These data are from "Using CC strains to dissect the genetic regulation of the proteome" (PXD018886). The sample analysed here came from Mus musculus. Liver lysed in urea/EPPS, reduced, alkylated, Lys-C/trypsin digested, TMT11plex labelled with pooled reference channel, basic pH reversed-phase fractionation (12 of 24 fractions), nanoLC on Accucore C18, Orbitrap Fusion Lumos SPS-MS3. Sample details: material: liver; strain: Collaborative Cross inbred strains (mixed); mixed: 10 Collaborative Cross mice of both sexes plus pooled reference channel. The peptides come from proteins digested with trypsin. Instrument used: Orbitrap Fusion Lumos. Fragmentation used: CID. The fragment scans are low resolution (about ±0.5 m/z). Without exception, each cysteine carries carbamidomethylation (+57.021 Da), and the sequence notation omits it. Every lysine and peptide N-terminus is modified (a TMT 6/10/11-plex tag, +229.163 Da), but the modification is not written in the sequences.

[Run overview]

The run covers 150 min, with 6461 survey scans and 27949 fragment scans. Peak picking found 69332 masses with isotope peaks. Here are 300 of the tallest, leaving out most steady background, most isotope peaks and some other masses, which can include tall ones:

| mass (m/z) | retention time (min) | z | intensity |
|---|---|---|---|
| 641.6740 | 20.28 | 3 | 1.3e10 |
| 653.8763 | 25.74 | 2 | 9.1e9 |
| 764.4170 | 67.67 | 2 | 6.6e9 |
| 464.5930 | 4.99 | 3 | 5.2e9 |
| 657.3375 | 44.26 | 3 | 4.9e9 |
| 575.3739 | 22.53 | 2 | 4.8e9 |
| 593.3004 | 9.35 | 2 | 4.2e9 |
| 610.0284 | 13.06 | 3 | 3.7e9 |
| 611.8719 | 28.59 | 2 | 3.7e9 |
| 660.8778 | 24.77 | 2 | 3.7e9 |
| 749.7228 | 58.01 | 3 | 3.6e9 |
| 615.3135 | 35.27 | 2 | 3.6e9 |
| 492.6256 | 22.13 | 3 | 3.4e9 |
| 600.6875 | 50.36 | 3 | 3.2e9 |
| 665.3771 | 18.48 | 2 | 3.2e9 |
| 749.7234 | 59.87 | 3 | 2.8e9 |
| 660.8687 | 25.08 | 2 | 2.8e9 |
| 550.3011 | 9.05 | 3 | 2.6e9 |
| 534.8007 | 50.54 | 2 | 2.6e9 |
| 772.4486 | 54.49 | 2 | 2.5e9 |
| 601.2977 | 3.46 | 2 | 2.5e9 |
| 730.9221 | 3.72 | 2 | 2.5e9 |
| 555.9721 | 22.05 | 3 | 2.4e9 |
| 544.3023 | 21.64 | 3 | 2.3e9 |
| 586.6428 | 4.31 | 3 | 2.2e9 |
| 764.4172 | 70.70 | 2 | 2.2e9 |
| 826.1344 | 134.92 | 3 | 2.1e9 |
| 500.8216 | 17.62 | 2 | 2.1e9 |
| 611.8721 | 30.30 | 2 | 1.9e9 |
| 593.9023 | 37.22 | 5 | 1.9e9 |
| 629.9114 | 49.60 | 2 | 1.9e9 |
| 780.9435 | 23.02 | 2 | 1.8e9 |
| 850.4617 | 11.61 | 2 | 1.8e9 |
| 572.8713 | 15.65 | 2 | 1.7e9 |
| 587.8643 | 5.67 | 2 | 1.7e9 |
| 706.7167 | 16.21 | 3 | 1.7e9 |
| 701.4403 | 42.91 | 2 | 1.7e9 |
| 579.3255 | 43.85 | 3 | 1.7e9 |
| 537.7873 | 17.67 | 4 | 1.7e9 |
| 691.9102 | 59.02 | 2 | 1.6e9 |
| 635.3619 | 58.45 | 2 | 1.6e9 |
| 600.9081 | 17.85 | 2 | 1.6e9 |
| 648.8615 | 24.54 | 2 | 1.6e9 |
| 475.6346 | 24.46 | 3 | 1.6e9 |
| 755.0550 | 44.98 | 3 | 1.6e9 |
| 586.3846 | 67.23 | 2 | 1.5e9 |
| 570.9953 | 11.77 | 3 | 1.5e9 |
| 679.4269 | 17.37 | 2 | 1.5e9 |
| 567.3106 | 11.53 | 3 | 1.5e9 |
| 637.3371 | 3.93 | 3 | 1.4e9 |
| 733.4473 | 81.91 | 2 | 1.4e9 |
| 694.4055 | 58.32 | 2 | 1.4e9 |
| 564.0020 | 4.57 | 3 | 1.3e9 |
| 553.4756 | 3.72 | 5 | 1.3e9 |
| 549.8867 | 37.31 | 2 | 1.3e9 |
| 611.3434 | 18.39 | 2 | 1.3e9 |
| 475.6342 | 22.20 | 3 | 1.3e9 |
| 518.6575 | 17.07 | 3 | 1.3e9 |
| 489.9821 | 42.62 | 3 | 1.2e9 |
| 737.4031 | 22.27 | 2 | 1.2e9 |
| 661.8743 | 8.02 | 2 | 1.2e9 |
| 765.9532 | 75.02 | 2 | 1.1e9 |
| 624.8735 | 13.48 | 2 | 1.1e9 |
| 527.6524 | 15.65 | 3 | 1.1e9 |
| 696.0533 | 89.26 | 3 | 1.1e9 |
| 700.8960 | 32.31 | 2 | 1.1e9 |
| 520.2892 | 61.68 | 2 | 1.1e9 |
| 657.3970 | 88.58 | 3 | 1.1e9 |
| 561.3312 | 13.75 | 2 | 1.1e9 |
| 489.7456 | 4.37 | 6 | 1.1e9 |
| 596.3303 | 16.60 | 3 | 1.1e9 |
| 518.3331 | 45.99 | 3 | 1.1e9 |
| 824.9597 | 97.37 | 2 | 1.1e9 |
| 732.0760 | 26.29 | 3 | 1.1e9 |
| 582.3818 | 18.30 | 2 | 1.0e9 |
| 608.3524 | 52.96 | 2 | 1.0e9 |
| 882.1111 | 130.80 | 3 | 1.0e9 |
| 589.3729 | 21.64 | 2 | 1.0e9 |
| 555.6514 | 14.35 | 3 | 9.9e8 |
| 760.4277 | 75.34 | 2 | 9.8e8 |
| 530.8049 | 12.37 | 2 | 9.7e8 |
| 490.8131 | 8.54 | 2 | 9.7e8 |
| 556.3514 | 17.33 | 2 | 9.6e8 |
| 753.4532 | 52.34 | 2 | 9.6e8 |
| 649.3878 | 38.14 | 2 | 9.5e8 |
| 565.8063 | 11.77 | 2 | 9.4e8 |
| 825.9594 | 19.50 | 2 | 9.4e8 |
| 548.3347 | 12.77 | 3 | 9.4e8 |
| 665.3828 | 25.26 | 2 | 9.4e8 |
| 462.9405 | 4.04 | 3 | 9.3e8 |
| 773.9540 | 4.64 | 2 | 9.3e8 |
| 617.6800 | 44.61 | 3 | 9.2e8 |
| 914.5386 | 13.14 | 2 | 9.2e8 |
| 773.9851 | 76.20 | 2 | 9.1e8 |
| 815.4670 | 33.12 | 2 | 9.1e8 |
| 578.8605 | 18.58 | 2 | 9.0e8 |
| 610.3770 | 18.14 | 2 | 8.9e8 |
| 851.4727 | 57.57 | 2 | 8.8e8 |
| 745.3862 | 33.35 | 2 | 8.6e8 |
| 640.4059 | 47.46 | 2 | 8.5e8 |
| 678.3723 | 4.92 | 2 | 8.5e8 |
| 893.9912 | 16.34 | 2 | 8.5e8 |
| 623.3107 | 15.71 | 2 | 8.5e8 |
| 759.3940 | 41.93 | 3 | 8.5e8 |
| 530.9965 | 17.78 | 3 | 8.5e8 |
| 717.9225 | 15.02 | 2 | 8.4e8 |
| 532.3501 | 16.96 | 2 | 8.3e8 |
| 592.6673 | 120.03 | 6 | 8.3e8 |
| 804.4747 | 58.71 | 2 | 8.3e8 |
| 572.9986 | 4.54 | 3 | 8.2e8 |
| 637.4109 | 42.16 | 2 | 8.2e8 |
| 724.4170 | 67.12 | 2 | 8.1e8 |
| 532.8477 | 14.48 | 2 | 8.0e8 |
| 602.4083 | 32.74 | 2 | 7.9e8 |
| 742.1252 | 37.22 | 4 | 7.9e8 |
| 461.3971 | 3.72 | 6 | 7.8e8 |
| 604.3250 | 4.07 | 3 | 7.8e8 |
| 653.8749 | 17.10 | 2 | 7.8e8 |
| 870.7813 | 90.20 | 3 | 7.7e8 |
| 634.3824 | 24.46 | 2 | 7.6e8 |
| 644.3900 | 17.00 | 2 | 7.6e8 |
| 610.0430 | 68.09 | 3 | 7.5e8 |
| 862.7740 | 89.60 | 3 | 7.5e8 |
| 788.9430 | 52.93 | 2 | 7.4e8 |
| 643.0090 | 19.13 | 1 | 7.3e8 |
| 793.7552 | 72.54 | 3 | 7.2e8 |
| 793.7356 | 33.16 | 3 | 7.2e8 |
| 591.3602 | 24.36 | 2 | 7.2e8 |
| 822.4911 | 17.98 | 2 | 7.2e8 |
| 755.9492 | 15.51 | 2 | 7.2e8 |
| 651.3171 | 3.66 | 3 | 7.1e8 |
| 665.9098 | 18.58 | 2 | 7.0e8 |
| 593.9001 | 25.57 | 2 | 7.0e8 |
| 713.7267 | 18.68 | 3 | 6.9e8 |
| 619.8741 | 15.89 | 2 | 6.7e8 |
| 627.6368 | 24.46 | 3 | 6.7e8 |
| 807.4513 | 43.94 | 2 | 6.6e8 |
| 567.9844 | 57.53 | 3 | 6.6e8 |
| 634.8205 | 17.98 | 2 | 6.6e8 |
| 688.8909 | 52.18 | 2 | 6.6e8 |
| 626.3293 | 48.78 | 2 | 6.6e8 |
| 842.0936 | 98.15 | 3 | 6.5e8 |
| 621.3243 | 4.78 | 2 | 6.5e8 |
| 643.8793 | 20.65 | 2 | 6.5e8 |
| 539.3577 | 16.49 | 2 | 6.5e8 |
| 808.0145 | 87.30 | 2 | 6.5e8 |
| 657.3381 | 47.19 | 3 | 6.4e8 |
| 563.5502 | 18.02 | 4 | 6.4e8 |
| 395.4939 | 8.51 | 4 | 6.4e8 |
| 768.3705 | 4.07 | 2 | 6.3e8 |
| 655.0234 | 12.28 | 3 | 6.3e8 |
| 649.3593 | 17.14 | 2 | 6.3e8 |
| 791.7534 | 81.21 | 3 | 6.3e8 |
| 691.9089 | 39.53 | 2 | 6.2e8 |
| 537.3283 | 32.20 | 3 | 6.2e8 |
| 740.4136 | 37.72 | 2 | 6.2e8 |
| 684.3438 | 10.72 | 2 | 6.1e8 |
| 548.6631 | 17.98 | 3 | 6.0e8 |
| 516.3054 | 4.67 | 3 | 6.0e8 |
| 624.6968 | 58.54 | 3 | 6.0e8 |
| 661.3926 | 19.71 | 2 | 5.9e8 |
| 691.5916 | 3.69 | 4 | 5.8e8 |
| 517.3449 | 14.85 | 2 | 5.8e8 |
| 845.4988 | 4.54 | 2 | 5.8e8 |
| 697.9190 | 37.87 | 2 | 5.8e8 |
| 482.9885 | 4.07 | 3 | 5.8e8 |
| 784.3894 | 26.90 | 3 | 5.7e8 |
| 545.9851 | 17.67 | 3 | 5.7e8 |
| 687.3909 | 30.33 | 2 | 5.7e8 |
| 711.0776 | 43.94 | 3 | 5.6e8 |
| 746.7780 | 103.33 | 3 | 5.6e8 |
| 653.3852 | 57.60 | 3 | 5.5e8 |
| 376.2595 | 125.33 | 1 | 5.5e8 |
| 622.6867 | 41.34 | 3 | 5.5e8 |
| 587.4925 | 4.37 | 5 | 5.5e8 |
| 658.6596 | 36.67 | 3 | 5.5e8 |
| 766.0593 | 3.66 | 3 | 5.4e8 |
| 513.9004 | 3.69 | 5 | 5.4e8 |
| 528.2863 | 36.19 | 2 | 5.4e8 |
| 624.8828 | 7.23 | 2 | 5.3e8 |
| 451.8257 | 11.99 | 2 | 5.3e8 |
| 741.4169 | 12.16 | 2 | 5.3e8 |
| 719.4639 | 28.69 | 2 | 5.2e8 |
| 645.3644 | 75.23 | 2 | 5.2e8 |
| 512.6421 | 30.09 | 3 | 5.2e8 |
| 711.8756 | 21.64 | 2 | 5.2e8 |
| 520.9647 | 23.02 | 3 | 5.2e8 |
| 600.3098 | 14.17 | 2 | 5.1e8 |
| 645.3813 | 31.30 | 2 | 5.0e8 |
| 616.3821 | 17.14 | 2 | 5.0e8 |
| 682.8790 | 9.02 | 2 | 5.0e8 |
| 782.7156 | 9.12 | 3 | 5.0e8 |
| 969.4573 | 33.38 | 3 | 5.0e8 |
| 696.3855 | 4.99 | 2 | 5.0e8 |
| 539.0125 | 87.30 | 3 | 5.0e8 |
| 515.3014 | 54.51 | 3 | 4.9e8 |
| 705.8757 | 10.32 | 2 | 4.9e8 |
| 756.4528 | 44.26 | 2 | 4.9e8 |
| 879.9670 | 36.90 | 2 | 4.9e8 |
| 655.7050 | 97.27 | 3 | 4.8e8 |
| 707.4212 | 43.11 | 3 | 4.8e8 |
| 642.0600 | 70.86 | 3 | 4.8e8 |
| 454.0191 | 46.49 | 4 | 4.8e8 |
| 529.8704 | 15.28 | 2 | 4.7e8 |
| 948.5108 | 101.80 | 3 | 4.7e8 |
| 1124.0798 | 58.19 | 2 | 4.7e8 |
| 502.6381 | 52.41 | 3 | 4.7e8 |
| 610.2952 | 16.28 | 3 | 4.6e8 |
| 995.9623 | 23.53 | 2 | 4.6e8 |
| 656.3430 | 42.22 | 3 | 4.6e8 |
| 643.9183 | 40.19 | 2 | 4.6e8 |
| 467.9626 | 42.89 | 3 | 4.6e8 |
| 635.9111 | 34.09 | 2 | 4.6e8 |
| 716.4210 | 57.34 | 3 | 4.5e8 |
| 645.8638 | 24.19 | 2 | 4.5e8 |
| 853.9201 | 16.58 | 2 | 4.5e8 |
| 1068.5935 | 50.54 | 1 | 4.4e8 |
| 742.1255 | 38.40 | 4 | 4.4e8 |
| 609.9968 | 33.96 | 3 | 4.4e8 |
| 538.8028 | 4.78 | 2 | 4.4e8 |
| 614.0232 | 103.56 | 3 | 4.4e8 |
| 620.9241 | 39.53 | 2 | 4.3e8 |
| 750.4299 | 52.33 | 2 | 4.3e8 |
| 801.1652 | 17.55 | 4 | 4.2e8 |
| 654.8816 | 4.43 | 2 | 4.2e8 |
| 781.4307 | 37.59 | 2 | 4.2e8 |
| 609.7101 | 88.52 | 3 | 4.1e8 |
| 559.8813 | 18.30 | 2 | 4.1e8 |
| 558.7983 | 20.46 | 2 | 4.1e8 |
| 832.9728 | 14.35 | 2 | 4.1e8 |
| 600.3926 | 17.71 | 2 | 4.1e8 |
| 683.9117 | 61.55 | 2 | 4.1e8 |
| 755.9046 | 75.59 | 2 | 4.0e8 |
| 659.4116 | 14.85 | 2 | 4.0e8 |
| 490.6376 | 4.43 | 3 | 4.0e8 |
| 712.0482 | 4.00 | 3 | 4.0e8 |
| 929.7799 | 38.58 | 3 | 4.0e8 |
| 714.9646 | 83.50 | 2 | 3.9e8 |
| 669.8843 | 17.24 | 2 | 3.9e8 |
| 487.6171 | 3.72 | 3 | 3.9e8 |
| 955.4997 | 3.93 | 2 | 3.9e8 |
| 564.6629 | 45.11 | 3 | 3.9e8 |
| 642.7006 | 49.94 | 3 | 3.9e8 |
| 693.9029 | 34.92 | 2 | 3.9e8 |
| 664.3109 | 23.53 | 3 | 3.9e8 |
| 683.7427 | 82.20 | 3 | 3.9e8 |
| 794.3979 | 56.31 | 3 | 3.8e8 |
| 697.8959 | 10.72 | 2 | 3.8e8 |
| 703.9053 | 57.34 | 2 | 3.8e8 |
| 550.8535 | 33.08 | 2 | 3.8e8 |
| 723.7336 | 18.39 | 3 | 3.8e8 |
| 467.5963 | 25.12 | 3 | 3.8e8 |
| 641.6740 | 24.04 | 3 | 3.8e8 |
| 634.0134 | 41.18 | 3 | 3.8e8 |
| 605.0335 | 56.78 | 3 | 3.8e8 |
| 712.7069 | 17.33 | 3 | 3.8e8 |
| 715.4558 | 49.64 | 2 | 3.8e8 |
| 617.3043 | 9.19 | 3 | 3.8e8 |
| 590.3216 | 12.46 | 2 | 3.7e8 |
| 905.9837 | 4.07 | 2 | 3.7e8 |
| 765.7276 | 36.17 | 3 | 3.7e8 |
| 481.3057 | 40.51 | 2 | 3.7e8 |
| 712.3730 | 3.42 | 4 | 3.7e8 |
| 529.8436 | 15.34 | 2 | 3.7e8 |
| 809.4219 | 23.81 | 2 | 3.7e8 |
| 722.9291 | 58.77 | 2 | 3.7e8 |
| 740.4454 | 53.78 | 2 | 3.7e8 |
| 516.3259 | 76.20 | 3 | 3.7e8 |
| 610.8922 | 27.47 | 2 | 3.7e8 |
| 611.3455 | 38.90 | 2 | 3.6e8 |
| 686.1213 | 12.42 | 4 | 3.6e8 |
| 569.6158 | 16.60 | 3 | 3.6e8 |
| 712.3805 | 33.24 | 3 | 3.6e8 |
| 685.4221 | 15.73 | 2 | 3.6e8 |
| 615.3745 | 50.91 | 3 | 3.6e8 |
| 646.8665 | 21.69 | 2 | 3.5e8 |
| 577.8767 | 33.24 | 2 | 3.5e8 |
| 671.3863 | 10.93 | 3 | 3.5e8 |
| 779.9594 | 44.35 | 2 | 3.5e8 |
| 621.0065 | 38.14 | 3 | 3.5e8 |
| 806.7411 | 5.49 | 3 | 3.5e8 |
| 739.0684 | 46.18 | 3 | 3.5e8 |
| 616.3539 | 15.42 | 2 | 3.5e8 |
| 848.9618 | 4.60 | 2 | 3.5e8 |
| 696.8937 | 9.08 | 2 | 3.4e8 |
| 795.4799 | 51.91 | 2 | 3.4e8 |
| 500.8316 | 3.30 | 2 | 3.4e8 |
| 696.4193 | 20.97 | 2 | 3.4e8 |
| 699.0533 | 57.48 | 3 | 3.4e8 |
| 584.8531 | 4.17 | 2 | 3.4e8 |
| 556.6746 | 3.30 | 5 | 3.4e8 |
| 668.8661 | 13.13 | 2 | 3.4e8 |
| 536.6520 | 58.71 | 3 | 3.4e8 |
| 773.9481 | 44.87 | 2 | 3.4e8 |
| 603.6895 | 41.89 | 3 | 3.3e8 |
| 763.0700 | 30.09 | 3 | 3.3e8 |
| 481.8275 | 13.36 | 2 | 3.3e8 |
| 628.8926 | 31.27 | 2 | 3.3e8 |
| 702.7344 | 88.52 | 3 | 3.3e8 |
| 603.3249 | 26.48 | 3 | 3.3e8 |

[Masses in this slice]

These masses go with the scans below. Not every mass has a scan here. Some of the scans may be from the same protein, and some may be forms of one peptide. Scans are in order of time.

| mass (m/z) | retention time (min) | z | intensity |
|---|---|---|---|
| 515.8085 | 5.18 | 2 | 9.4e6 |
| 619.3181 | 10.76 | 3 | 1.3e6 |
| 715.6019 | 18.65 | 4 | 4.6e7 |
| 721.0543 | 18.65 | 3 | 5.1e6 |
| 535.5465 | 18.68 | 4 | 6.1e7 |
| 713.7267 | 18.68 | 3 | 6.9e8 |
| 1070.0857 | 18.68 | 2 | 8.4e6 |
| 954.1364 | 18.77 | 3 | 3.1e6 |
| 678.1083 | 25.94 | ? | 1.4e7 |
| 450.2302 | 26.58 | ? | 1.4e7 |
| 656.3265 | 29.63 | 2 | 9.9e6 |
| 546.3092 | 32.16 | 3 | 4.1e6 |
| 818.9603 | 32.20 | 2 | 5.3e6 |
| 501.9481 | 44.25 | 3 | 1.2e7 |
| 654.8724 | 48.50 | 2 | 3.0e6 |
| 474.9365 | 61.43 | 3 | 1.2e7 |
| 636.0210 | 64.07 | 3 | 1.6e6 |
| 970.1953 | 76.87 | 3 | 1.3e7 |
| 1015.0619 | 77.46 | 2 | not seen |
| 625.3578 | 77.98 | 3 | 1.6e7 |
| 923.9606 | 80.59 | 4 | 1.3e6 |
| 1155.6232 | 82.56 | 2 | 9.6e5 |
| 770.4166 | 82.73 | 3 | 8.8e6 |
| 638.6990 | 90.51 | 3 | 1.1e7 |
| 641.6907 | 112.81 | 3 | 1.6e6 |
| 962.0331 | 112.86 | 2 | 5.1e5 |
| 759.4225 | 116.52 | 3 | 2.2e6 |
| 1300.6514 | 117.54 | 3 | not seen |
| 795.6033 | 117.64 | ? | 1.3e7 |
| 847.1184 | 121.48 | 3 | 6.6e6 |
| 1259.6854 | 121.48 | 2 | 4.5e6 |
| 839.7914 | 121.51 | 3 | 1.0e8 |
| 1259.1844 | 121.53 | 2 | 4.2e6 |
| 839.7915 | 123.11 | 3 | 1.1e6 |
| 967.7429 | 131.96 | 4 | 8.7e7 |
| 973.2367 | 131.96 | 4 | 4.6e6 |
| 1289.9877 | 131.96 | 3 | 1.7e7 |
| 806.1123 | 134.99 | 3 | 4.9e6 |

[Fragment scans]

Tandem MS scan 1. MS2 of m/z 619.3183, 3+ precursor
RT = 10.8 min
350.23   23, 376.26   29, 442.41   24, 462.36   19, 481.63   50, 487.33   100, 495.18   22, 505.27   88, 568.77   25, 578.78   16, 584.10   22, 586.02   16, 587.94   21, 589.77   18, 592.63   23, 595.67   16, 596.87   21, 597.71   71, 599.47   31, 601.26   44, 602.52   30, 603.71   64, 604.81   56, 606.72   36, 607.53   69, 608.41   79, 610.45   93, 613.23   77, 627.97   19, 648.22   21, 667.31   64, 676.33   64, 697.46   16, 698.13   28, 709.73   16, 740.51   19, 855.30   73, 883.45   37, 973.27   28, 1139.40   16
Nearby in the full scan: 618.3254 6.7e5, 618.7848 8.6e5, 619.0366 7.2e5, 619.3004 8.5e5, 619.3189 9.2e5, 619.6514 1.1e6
Sequence: STSPPPSPEVWAESR - 90%
Protein: Dematin (Dmtn, Q9WV69)
Interpreted peaks:
y4+: 462.36
y5+: 648.22
y8+: 973.27
y8++: 487.33
y11++: 627.97
y12++: 676.33
b3+: 505.27
b4+: 602.52
b5++: 350.23
b7+: 883.45
b7++: 442.41
b11++: 698.13
precursor-H2O+++: 613.23

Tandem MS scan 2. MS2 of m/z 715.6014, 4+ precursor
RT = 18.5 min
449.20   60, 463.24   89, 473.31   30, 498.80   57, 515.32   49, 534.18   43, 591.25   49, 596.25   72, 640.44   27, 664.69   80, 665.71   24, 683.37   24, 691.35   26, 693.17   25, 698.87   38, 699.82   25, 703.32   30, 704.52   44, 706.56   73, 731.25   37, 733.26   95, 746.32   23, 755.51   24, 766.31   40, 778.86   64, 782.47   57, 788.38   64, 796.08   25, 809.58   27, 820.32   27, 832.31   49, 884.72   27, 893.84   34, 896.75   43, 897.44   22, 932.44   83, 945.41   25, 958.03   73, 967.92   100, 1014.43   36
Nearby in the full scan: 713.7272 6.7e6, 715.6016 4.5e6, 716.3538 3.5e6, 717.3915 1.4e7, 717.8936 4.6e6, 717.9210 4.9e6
Sequence: GIDSEGHAANFVETEQIVHYSGNR - 99%
Protein: Phosphatidylinositol-3-phosphatase SAC1 (Sacm1l, Q9EP69)
Interpreted peaks:
y5+: 596.25
y6+: 733.26
y7+: 832.31
y8+: 945.41
y8++: 473.31
y13++: 766.31
y15++: 896.75
y16++: 932.44
y17++: 967.92
y18+++: 691.35
y21+++: 782.47
b3+: 515.32
b5+: 731.25
b6+: 788.38
b7++: 463.24
b8++: 498.80
b10++: 591.25
b13++: 778.86
b15++: 893.84
b16++: 958.03
b17++: 1014.43
b19+++: 755.51
b14-H2O++: 820.32
a5+: 703.32

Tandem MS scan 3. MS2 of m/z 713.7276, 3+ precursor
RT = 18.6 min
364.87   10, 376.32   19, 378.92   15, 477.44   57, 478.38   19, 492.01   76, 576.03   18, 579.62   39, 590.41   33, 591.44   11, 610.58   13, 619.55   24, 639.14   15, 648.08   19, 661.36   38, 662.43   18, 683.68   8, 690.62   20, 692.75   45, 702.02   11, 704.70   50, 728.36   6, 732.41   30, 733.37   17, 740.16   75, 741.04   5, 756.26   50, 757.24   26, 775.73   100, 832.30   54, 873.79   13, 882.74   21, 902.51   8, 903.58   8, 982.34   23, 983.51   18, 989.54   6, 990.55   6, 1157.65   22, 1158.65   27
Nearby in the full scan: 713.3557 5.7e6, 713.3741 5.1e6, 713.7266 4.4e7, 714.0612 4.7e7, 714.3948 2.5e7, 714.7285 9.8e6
Sequence: SNMGHPEPASGLAALTK - 99%
Protein: Fatty acid synthase (Fasn, P19096)
Interpreted peaks:
y1+: 376.32
y2+: 477.44
y3+: 590.41
y4+: 661.36
y5+: 732.41
y7+: 902.51
y8+: 989.54
y10+: 1157.65
y10++: 579.62
y12++: 692.75
b5+: 756.26
b5++: 378.92
b7+: 982.34
b7++: 492.01
b9++: 576.03
b10++: 619.55
b11++: 648.08
b12++: 704.70
b13++: 740.16
b14++: 775.73
b15++: 832.30
b16++: 882.74
a5+: 728.36
y2+ 13C: 478.38
y3+ 13C: 591.44
y4+ 13C: 662.43
y5+ 13C: 733.37
b5+ 13C: 757.24
b7+ 13C: 983.51

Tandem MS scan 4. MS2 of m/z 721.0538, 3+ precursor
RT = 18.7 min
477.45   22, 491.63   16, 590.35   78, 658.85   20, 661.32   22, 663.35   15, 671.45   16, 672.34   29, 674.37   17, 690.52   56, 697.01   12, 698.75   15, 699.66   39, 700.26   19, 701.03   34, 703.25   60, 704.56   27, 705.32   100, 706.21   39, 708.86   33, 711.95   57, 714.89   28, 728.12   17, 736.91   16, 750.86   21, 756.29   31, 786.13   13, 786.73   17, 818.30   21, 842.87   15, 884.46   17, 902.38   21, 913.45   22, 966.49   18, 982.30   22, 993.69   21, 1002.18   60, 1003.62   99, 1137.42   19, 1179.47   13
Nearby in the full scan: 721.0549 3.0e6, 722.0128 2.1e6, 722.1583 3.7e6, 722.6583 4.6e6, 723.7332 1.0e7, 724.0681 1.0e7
Sequence: no confident match

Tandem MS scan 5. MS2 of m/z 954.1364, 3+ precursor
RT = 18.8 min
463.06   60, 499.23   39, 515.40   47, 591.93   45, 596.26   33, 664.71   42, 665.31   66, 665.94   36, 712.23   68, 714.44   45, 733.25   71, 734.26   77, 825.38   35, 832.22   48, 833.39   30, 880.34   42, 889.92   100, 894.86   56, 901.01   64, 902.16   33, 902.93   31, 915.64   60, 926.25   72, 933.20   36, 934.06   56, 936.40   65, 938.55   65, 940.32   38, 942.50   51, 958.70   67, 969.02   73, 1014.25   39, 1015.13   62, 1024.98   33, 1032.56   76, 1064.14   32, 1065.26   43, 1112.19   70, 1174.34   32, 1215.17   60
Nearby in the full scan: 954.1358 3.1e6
Sequence: GIDSEGHAANFVETEQIVHYSGNR via the M+1 peak - 90%
Protein: Phosphatidylinositol-3-phosphatase SAC1 (Sacm1l, Q9EP69)
Interpreted peaks:
y5+: 596.26
y6+: 733.25
y7+: 832.22
y19++: 1065.26
b3+: 515.40
b12++: 714.44
b18++: 1064.14
y7+ 13C: 833.39

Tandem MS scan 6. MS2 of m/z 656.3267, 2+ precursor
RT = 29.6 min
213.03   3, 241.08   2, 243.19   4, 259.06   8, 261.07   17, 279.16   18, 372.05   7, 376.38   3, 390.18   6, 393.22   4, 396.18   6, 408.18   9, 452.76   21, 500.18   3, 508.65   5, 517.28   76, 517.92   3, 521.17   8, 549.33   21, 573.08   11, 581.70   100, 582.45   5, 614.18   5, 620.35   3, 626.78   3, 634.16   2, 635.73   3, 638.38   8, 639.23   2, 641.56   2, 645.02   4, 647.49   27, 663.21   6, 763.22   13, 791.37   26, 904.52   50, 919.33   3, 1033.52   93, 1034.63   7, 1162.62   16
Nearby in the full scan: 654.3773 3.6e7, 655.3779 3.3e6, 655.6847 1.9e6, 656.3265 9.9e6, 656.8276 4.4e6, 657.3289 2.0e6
Sequence: YGVNQLEEM - 99%
Protein: Delta-aminolevulinic acid dehydratase (Alad, P10518)
Interpreted peaks:
y2+: 279.16
y3+: 408.18
y4+: 521.17
y6+: 763.22
y8+: 919.33
b1+: 393.22
b3+: 549.33
b4+: 663.21
b5+: 791.37
b6+: 904.52
b7+: 1033.52
b8+: 1162.62
y2-H2O+: 261.07
y3-H2O+: 390.18
precursor-H2O++: 647.49
b7+ 13C: 1034.63

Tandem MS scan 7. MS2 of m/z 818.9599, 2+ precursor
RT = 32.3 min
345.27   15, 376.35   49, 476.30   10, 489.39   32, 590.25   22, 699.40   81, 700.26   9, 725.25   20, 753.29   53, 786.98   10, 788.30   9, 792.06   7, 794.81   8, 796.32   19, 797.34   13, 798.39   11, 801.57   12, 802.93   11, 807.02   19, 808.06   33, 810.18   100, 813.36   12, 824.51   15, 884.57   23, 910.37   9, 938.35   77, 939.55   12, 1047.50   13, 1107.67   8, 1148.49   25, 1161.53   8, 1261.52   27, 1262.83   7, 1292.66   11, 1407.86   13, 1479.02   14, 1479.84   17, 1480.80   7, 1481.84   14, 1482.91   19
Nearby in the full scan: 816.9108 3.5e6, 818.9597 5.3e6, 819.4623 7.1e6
Sequence: DMNYANPIIK - 99%
Protein: Complement C5 (C5, P06684)
Interpreted peaks:
y1+: 376.35
y2+: 489.39
y4+: 699.40
y5+: 813.36
y6+: 884.57
y7+: 1047.50
y8+: 1161.53
y9+: 1292.66
b1+: 345.27
b2+: 476.30
b3+: 590.25
b4+: 753.29
b5+: 824.51
b6+: 938.35
b8+: 1148.49
b9+: 1261.52
a4+: 725.25
a6+: 910.37
a5+ or y5-NH3+: 796.32
precursor-H2O++: 810.18
y4+ 13C: 700.26

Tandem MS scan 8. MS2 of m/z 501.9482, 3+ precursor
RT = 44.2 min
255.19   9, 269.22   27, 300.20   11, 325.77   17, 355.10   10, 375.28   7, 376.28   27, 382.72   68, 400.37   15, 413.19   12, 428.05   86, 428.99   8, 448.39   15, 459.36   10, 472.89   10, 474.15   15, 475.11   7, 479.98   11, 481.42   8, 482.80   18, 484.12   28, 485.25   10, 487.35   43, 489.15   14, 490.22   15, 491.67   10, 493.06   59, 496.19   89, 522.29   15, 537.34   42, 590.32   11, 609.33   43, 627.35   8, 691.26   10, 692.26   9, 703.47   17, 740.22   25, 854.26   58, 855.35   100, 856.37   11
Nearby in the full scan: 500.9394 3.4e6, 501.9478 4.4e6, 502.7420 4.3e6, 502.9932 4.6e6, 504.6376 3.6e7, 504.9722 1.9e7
Sequence: GLHLNMSFISR - 99%
Protein: Epoxide hydrolase 1 (Ephx1, Q9D379)
Interpreted peaks:
y3+: 375.28
y4+: 522.29
y6+: 740.22
y7+: 854.26
y7++: 428.05
y8++: 484.12
b2+: 400.37
b3+: 537.34
b3++: 269.22
b4++: 325.77
b5++: 382.72
b6++: 448.39
b7++: 491.67
b7-H2O++: 482.80
y5+ or y10++: 609.33
precursor-H2O+++: 496.19

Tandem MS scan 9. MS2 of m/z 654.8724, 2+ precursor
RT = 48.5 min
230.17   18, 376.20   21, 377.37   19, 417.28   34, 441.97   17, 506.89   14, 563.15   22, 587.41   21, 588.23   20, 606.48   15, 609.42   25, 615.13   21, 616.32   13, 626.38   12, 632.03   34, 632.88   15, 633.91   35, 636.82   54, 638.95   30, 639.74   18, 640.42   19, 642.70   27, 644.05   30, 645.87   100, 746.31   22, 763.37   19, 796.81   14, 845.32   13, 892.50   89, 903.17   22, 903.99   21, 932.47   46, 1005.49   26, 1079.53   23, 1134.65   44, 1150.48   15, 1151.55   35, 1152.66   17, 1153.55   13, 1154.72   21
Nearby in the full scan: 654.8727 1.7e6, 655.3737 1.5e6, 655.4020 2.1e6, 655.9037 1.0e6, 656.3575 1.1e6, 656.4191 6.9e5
Sequence: FSVSIELER - 99%
Protein: Complement C5 (C5, P06684)
Interpreted peaks:
y3+: 417.28
y6+: 746.31
y7+: 845.32
y8+: 932.47
b3+: 563.15
b5+: 763.37
b6+: 892.50
b7+: 1005.49
b8+: 1134.65
precursor-H2O++: 645.87

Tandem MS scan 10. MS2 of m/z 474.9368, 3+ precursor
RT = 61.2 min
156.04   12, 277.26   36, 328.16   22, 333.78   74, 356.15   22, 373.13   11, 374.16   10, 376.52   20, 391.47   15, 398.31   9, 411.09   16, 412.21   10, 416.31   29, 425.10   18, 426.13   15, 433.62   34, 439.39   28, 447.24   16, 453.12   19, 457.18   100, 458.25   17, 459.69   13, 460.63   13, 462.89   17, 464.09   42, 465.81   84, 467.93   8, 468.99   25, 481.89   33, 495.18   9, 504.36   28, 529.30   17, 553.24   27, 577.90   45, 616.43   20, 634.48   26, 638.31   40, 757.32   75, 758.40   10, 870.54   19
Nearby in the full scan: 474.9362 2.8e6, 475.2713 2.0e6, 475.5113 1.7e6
Sequence: IEGLDIHFIH - 99%
Protein: Epoxide hydrolase 1 (Ephx1, Q9D379)
Interpreted peaks:
y1+: 156.04
y3+: 416.31
y4+: 553.24
y4++: 277.26
y5++: 333.78
y6++: 391.47
b3+: 529.30
b5+: 757.32
b6+: 870.54
b7++: 504.36
b8++: 577.90
b9++: 634.48
precursor-H2O+++: 468.99
b5+ 13C: 758.40

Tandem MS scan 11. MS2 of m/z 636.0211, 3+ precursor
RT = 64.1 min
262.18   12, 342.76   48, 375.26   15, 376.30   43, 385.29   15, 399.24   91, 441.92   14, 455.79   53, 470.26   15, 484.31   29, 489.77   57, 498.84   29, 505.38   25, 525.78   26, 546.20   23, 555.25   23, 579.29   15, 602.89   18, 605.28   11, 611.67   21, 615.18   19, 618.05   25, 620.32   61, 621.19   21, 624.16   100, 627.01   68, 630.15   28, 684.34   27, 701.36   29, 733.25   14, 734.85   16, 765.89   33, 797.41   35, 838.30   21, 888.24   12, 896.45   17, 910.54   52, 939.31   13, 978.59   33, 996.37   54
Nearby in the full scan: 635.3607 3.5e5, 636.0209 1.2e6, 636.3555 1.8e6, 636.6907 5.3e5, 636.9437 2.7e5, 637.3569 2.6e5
Sequence: VHFALLGTW(diox)DEK - 90%
Protein: Oxysterol-binding protein 1 (Osbp, Q3B7Z2)
Interpreted peaks:
y1+: 376.30
y2+: 505.38
y3+: 620.32
y4+: 838.30
y5+: 939.31
y5++: 470.26
y6+: 996.37
y6++: 498.84
y7++: 555.25
y8++: 611.67
b4+: 684.34
b4++: 342.76
b5+: 797.41
b5++: 399.24
b6+: 910.54
b6++: 455.79
b7++: 484.31
b10++: 701.36
b11++: 765.89
y8-H2O++: 602.89
b8-H2O++: 525.78
precursor-H2O+++: 630.15
y3+ 13C: 621.19

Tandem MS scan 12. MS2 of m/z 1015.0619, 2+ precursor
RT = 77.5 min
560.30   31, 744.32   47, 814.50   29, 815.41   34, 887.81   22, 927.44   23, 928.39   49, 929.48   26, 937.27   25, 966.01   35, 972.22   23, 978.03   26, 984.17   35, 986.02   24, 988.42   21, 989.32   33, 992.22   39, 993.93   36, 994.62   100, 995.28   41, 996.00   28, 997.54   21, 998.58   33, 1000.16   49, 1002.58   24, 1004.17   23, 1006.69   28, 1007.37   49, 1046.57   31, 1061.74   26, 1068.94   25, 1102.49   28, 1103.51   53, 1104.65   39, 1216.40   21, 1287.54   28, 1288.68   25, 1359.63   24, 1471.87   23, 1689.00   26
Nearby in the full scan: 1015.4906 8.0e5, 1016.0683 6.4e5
Sequence: LESLAAIGGGELESVQAR - 90%
Protein: Isoform 2 of Myomegalin (Pde4dip, Q80YT7-2)
Interpreted peaks:
y5+: 560.30
y9+: 988.42
y11+: 1102.49
b6+: 814.50
b7+: 927.44

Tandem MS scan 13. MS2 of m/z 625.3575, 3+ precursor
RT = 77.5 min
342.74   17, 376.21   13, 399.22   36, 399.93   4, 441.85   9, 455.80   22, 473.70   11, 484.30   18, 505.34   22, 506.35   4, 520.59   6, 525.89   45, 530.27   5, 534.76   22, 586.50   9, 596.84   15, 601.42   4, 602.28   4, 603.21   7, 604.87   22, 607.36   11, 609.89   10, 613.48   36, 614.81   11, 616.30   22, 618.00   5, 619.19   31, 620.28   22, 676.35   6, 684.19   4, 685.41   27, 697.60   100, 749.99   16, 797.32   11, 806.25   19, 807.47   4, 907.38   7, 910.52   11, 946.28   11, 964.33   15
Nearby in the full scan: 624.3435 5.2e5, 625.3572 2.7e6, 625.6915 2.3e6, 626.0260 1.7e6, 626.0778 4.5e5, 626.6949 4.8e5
Compared with scan 11, this peptide measures about 31.99 Da lighter. The peaks in common include that scan's b4++, b5+, b5++, b6+, b6++, b7++, y1+ and y2+. Moved by the same mass, divided by the ion's charge: that scan's b10++ to 685.41, b11++ to 749.99, y4+ to 806.25, y5+ to 907.38, y6+ to 964.33.
Sequence: VHFALLGTWDEK - 99%
Protein: Oxysterol-binding protein 1 (Osbp, Q3B7Z2)
Interpreted peaks:
y1+: 376.21
y2+: 505.34
y4+: 806.25
y5+: 907.38
y6+: 964.33
b3+: 613.48
b4+: 684.19
b4++: 342.74
b5+: 797.32
b5++: 399.22
b6+: 910.52
b6++: 455.80
b7++: 484.30
b8++: 534.76
b10++: 685.41
b11++: 749.99
y3-H2O+: 602.28
y3-NH3+: 603.21
y6-H2O++: 473.70
y7-H2O++: 530.27
b8-H2O++: 525.89
b10-H2O++: 676.35
y2+ 13C: 506.35

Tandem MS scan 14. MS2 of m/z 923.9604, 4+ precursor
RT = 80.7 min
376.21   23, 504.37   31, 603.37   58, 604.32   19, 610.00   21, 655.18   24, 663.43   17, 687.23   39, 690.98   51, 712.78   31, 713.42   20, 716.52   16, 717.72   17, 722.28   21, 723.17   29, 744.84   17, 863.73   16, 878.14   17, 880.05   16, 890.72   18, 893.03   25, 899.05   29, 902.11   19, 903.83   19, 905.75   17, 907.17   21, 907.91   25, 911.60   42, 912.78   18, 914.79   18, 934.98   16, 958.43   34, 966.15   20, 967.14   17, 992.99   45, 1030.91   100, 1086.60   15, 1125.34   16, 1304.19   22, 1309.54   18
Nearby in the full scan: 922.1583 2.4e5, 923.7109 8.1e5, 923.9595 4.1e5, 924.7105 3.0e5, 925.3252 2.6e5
Sequence: YM(ox)NCGQTCIAPDYILCEASLQNQIVQK via the M+1 peak - 85%
Protein: Aldehyde dehydrogenase family 3 member A2 (Aldh3a2, P47740)
Interpreted peaks:
y1+: 376.21
y2+: 504.37
y3+: 603.37
y4+: 716.52
y6+: 958.43
y7+: 1086.60
b9++: 687.23
y3+ 13C: 604.32

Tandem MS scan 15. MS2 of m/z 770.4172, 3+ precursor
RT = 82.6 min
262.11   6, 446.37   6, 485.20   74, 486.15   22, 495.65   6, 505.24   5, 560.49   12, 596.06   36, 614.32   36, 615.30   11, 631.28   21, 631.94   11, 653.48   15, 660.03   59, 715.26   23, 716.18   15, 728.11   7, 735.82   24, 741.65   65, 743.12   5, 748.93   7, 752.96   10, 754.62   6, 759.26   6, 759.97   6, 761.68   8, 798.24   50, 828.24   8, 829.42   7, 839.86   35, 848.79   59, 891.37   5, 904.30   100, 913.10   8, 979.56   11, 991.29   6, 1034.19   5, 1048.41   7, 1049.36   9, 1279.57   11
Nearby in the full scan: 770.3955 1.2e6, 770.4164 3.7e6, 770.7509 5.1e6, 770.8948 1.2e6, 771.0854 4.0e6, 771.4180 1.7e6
Sequence: QVSLAYVEAAGYLTEPVNR - 99%
Protein: Glycerol-3-phosphate dehydrogenase, mitochondrial (Gpd2, Q64521)
Interpreted peaks:
y4+: 485.20
y5+: 614.32
y6+: 715.26
y7+: 828.24
y8+: 991.29
y9+: 1048.41
y10++: 560.49
b6+: 891.37
b6++: 446.37
b10++: 631.28
b11++: 660.03
b12++: 741.65
b13++: 798.24
b14++: 848.79
b15++: 913.10
y11++ or b9++: 596.06
y4+ 13C: 486.15
y5+ 13C: 615.30

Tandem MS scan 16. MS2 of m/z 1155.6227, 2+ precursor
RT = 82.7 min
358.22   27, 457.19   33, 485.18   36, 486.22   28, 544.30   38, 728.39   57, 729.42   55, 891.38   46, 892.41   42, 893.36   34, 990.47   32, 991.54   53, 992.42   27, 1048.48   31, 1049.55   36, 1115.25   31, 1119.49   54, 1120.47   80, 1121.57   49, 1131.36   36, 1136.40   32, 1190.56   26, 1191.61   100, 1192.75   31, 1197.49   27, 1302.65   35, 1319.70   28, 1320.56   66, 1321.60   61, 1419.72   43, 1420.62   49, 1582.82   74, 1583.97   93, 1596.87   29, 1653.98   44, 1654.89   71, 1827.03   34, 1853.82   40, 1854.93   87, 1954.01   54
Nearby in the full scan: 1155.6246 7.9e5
Sequence: QVSLAYVEAAGYLTEPVN(deam)R - 90%
Protein: Glycerol-3-phosphate dehydrogenase, mitochondrial (Gpd2, Q64521)
Interpreted peaks:
y9+: 1049.55
y10+: 1120.47
y11+: 1191.61
y12+: 1320.56
y13+: 1419.72
y14+: 1582.82
y15+: 1653.98
y17+: 1853.82
b1+: 358.22
b2+: 457.19
b3+: 544.30
b5+: 728.39
b6+: 891.38
b7+: 990.47
b8+: 1119.49
b9+: 1190.56
y10+ 13C: 1121.57
y11+ 13C: 1192.75
y12+ 13C: 1321.60

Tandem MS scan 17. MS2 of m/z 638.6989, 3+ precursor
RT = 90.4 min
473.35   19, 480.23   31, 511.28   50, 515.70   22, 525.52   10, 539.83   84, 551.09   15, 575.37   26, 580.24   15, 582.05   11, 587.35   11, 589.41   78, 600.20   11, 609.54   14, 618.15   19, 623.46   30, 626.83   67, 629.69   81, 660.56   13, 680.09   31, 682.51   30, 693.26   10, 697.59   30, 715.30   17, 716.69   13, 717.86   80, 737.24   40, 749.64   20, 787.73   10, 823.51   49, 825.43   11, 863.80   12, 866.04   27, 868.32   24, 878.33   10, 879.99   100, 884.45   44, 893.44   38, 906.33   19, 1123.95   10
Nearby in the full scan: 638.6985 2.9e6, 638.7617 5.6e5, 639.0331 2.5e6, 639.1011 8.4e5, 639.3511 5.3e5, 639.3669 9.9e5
Sequence: VLLSLEHGVWAPNLH - 99%
Protein: Fatty acid synthase (Fasn, P19096)
Interpreted peaks:
y4+: 480.23
y5+: 551.09
y6+: 737.24
y8+: 893.44
y9++: 515.70
y12++: 680.09
b6+: 884.45
b7++: 511.28
b8++: 539.83
b9++: 589.41
b10++: 682.51
b11++: 717.86
b13++: 823.51
b14++: 879.99
y10++ or b9-H2O++: 580.24

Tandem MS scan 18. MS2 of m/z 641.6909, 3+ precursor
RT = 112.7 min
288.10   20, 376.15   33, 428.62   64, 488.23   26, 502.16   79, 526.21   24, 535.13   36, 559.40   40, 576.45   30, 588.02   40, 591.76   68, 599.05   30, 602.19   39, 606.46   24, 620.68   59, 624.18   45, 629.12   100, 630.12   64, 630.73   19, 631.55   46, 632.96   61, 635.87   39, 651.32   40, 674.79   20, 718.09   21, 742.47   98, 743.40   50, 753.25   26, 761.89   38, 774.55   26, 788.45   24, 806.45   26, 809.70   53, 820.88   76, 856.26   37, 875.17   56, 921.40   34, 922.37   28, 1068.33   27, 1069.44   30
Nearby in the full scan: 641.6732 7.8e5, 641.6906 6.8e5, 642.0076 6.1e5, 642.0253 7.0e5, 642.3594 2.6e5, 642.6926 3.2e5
Sequence: TQLGLLM(ox)DGFNSLLR - 99%
Protein: Phosphatidylinositol-3-phosphatase SAC1 (Sacm1l, Q9EP69)
Interpreted peaks:
y2+: 288.10
y4+: 488.23
y5+: 602.19
y7+: 806.45
y8+: 921.40
y9+: 1068.33
y9++: 535.13
y10++: 591.76
b4+: 629.12
b5+: 742.47
b7++: 502.16
b8++: 559.40
b9++: 588.02
b11++: 718.09
b12++: 761.89
b14++: 875.17
y9-NH3++ or y9-H2O++: 526.21
b12-H2O++ or b12-NH3++: 753.25
precursor-H2O+++: 635.87
b5+ 13C: 743.40

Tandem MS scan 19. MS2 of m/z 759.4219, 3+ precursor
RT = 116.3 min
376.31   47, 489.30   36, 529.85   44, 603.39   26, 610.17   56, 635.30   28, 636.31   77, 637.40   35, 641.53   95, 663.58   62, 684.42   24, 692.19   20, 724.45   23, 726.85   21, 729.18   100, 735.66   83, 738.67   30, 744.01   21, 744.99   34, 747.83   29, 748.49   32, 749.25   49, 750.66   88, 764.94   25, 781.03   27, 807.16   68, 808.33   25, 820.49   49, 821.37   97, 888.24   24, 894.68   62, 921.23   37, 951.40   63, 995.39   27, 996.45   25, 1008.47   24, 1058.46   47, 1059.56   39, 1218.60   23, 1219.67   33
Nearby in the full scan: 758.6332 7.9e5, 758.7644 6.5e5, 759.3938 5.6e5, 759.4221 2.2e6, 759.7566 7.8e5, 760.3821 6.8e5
Sequence: FDLSN(deam)NHPLGMAIFLK - 65%; alternatively FDLSNN(deam)HPLGMAIFLK - 35%
The site of the modification is ambiguous.
Protein: Fatty acid synthase (Fasn, P19096)
Interpreted peaks (first sequence):
y1+: 376.31
y2+: 489.30
y3+: 636.31
y4+: 749.25
y5+: 820.49
y6+: 951.40
y7+: 1008.47
y9+: 1218.60
y9++: 610.17
y11++: 735.66
b4+: 692.19
b5+: 807.16
b6+: 921.23
b7+: 1058.46
b7++: 529.85
b9++: 635.30
b10++: 663.58
b11++: 729.18
b13++: 821.37
b14++: 894.68
y3+ 13C: 637.40
b5+ 13C: 808.33
b7+ 13C: 1059.56

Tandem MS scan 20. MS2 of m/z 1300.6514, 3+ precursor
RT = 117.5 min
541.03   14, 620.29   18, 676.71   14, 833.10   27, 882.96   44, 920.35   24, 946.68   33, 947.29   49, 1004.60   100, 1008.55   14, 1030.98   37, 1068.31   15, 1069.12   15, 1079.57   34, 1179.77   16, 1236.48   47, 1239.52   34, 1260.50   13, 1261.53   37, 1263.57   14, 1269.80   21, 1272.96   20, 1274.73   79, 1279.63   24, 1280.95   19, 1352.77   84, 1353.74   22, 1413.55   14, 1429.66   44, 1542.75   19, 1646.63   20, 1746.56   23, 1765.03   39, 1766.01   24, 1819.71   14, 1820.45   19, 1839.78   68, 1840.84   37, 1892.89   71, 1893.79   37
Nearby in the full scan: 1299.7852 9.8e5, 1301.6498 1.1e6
Sequence: GHALGETLACLPSEVQPAPSLLSQEEW(diox)ESLFSR - 35%
Protein: Fatty acid synthase (Fasn, P19096), if the peptide is right
Interpreted peaks:
y11+: 1429.66
y12+: 1542.75
y15+: 1839.78
y15++: 920.35
y17++: 1004.60
y22++: 1274.73
b8+: 1008.55
b10+: 1239.52
b10++: 620.29
b11+: 1352.77
b11++: 676.71
b15+: 1765.03
b15++: 882.96
b16+: 1892.89
b16++: 947.29
b18++: 1030.98
b21++: 1179.77
b22++: 1236.48
b23++: 1279.63
b30++: 1746.56
b31++: 1819.71
y18++ or y8-NH3+: 1068.31
b9+ or b19++: 1079.57
b28++ or y29++: 1646.63
b11+ 13C: 1353.74
b15+ 13C: 1766.01
y15+ 13C: 1840.84
b16+ 13C: 1893.79

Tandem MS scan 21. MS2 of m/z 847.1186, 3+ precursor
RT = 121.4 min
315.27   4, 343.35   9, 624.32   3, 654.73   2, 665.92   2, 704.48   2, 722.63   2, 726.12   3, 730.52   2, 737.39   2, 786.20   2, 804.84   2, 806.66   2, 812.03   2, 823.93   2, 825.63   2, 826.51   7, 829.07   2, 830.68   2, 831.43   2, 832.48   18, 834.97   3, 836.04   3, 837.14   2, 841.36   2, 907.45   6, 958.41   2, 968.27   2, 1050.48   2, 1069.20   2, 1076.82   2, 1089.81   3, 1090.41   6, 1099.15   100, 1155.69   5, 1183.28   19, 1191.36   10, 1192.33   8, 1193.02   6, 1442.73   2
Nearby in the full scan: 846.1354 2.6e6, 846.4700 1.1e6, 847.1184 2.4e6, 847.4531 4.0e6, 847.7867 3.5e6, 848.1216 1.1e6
Sequence: IPALLNTQPMLQLEYTATDR and a sodium ion in place of a proton (+21.982 Da), position not fixed by the fragments - 40%
Protein: Fatty acid synthase (Fasn, P19096), if the peptide is right
Interpreted peaks:
y6+: 726.12
y19++: 1099.15
b1+: 343.35
b4+: 624.32
b13++: 832.48
b14++: 907.45
b19++: 1183.28
a1+: 315.27

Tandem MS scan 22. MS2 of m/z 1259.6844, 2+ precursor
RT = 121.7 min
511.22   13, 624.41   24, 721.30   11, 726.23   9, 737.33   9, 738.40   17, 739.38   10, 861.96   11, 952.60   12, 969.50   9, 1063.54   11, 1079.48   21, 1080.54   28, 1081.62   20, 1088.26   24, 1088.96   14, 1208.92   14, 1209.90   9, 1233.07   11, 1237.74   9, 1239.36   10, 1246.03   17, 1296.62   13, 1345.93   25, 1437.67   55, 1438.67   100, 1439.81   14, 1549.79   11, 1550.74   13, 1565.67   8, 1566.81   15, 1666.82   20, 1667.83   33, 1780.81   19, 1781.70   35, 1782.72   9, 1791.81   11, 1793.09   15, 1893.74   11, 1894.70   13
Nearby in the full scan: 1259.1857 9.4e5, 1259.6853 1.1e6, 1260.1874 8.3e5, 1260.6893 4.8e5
Sequence: IPALLNTQPMLQLEYTATDR via the M+1 peak - 99%
Protein: Fatty acid synthase (Fasn, P19096)
Interpreted peaks:
y6+: 726.23
y12+: 1437.67
y13+: 1565.67
y14+: 1666.82
y15+: 1780.81
y19++: 1088.26
b3+: 511.22
b4+: 624.41
b7+: 952.60
b8+: 1080.54
b12+: 1549.79
y9-NH3+: 1079.48
b8-NH3+: 1063.54
b8+ 13C: 1081.62
b12+ 13C: 1550.74

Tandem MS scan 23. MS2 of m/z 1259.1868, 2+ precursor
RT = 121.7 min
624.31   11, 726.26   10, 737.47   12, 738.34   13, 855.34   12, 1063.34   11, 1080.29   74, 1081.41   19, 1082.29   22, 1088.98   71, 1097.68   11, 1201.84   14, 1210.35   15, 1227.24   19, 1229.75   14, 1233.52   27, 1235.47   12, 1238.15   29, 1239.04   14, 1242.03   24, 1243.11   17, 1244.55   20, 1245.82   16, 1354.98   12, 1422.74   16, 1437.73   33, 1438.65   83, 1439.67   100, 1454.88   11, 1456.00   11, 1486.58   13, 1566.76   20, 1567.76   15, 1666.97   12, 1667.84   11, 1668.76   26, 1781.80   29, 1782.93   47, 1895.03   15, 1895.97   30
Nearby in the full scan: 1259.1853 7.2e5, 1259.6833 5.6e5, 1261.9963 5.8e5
Sequence: IPALLNTQPMLQLEYTATDR - 90%
Protein: Fatty acid synthase (Fasn, P19096)
Interpreted peaks:
y6+: 726.26
y7+: 855.34
y12+: 1437.73
y14+: 1666.97
b4+: 624.31
b5+: 737.47
y14+ 13C: 1667.84

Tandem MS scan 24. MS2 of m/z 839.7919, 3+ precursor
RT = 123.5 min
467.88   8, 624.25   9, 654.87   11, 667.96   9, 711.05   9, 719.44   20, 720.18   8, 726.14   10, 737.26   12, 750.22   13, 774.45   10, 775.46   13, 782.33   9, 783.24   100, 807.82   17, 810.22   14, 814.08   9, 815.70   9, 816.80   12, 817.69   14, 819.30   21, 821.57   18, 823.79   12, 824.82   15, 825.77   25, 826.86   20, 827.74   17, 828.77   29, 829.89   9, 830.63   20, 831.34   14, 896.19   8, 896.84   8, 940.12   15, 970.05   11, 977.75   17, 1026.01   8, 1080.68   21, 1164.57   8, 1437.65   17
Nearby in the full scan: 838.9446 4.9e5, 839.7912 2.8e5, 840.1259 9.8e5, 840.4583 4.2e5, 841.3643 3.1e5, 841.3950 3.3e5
The same neutral mass as scan 23, in a different charge state, but 2 min later. Shared peaks include scan 23's b4+, y6+ and y12+.
Sequence: IPALLNTQPMLQLEYTATDR - 90%
Protein: Fatty acid synthase (Fasn, P19096)
Interpreted peaks:
y6+: 726.14
y12+: 1437.65
y13++: 783.24
b4+: 624.25
b8+: 1080.68
b10++: 654.87
b12++: 775.46
b14++: 896.84
y13-H2O++: 774.45
y12++ or b5-H2O+: 719.44

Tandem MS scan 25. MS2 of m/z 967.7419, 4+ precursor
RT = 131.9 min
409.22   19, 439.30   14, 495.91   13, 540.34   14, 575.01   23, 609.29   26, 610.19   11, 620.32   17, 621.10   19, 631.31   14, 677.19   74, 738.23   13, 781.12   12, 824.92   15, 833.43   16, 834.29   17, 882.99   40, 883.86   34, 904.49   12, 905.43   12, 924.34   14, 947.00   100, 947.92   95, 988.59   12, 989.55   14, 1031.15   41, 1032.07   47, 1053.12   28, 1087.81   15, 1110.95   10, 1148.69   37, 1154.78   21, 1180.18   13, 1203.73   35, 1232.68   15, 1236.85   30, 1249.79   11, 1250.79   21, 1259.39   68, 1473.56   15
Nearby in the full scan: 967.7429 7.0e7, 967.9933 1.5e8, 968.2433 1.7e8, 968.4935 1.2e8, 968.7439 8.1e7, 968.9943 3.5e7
Sequence: GHALGETLACLPSEVQPAPSLLSQEEWESLFSR - 90%
Protein: Fatty acid synthase (Fasn, P19096)
Interpreted peaks:
y3+: 409.22
y5+: 609.29
y6+: 738.23
y7+: 924.34
y15++: 904.49
y17++: 988.59
b9++: 540.34
b10++: 620.32
b11++: 677.19
b14++: 833.43
b15++: 882.99
b16++: 947.00
b18++: 1031.15
y22-H2O++: 1249.79
y5+ 13C: 610.19

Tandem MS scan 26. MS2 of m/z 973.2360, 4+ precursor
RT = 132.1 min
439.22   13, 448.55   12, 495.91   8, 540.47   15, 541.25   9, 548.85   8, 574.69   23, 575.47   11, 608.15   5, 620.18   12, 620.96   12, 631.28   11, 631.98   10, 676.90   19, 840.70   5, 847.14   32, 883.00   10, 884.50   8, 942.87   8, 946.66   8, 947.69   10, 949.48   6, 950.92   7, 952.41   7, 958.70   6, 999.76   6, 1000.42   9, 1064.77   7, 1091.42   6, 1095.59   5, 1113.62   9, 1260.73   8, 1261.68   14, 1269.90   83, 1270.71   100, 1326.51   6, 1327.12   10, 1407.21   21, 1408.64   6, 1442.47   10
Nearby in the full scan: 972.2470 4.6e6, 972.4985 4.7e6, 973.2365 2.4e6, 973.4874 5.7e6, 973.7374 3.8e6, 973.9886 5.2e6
Sequence: GHALGETLACLPSEVQPAPSLLSQEEWESLFSR plus a sodium ion in place of a proton (+21.982 Da), site not determined - 40%
Protein: Fatty acid synthase (Fasn, P19096), if the peptide is right
Interpreted peaks:
y16++: 950.92
y17++: 999.76
y22++: 1269.90
y23++: 1326.51
b4+: 608.15
b7++: 448.55
b9++: 540.47
b10++: 620.18
b11++: 676.90
b15++: 883.00
b25++: 1408.64
y22-H2O++: 1260.73
b23-H2O++: 1270.71
y7+ or b16++: 946.66

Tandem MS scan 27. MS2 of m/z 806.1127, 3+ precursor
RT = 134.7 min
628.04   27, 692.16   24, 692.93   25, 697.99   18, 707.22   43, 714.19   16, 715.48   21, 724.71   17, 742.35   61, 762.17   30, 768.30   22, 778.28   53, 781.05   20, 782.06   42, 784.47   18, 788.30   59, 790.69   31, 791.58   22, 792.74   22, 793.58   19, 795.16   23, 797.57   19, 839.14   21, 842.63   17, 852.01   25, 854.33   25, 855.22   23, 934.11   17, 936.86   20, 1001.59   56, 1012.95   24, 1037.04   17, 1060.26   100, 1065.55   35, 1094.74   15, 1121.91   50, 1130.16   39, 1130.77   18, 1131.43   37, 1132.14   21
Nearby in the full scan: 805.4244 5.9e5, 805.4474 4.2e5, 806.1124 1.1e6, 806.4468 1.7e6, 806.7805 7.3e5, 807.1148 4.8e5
Sequence: YGVNQLEEMLRPLVEAGLR - 99%
Protein: Delta-aminolevulinic acid dehydratase (Alad, P10518)
Interpreted peaks:
y8+: 854.33
y11++: 628.04
y18++: 1012.95
b11++: 782.06
b14++: 936.86
b16++: 1037.04
b17++: 1065.55
b18++: 1121.91

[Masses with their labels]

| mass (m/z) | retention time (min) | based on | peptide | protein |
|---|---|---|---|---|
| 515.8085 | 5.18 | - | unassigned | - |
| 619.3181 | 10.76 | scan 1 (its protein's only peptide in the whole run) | STSPPPSPEVWAESR | Dmtn (rests on one peptide) |
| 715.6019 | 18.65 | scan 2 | GIDSEGHAANFVETEQIVHYSGNR | Sacm1l |
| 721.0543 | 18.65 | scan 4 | unassigned | - |
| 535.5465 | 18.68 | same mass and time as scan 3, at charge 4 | SNMGHPEPASGLAALTK | Fasn |
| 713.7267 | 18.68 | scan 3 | SNMGHPEPASGLAALTK | Fasn |
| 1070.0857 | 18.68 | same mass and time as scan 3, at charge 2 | SNMGHPEPASGLAALTK | Fasn |
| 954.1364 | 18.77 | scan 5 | GIDSEGHAANFVETEQIVHYSGNR via the M+1 peak | Sacm1l |
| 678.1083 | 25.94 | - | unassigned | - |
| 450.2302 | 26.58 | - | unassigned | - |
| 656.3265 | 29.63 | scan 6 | YGVNQLEEM | Alad |
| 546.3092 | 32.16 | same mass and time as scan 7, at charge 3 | DMNYANPIIK | C5 |
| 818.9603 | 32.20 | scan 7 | DMNYANPIIK | C5 |
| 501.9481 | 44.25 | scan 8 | GLHLNMSFISR | Ephx1 |
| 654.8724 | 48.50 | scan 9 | FSVSIELER | C5 |
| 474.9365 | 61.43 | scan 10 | IEGLDIHFIH | Ephx1 |
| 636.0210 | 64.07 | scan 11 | VHFALLGTW(diox)DEK | Osbp |
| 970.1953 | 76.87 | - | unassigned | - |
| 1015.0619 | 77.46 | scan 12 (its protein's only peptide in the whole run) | LESLAAIGGGELESVQAR | Pde4dip (rests on one peptide) |
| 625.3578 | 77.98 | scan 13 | VHFALLGTWDEK | Osbp |
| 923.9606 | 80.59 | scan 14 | YM(ox)NCGQTCIAPDYILCEASLQNQIVQK via the M+1 peak | Aldh3a2 |
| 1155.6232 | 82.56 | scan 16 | QVSLAYVEAAGYLTEPVN(deam)R | Gpd2 |
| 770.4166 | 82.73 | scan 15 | QVSLAYVEAAGYLTEPVNR | Gpd2 |
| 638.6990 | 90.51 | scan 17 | VLLSLEHGVWAPNLH | Fasn |
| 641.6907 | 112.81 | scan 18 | TQLGLLM(ox)DGFNSLLR | Sacm1l |
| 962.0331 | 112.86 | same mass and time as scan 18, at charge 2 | TQLGLLM(ox)DGFNSLLR | Sacm1l |
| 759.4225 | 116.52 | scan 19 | FDLSN(deam)NHPLGMAIFLK (site uncertain) | Fasn |
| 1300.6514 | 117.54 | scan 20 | GHALGETLACLPSEVQPAPSLLSQEEW(diox)ESLFSR (only a guess) | Fasn, if the peptide is right |
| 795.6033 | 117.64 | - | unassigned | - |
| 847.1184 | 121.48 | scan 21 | IPALLNTQPMLQLEYTATDR with a sodium ion in place of a proton (+21.982 Da) (unlocalised) (only a guess) | Fasn, if the peptide is right |
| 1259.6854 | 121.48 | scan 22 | IPALLNTQPMLQLEYTATDR via the M+1 peak | Fasn |
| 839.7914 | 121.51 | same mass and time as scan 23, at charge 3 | IPALLNTQPMLQLEYTATDR | Fasn |
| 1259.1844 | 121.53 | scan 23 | IPALLNTQPMLQLEYTATDR | Fasn |
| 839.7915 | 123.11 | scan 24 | IPALLNTQPMLQLEYTATDR | Fasn |
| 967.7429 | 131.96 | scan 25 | GHALGETLACLPSEVQPAPSLLSQEEWESLFSR | Fasn |
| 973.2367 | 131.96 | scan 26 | GHALGETLACLPSEVQPAPSLLSQEEWESLFSR + a sodium ion in place of a proton (+21.982 Da) (site open) (only a guess) | Fasn, if the peptide is right |
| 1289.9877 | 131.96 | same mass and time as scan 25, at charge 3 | GHALGETLACLPSEVQPAPSLLSQEEWESLFSR | Fasn |
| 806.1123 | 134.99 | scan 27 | YGVNQLEEMLRPLVEAGLR | Alad |

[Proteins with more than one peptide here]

- Scans 2, 5 and 18: 2 peptides of Phosphatidylinositol-3-phosphatase SAC1 (Sacm1l, Q9EP69). These scans cover residues 227-250 and 466-480 of its 587 residues.
- Scans 3, 17, 19, 22, 23, 24 and 25: 5 peptides of Fatty acid synthase (Fasn, P19096). These scans cover residues 327-358, 1251-1270, 1345-1377 and 1765-1780 of its 2504 residues. Scans 20, 21 and 26 may belong here too.
- Scans 6 and 27: 2 peptides of Delta-aminolevulinic acid dehydratase (Alad, P10518). These scans cover residues 56-74 of its 330 residues.
- Scans 7 and 9: 2 peptides of Complement C5 (C5, P06684). These scans cover residues 227-235 and 1267-1276 of its 1680 residues.
- Scans 8 and 10: 2 peptides of Epoxide hydrolase 1 (Ephx1, Q9D379). These scans cover residues 120-129 and 245-255 of its 455 residues.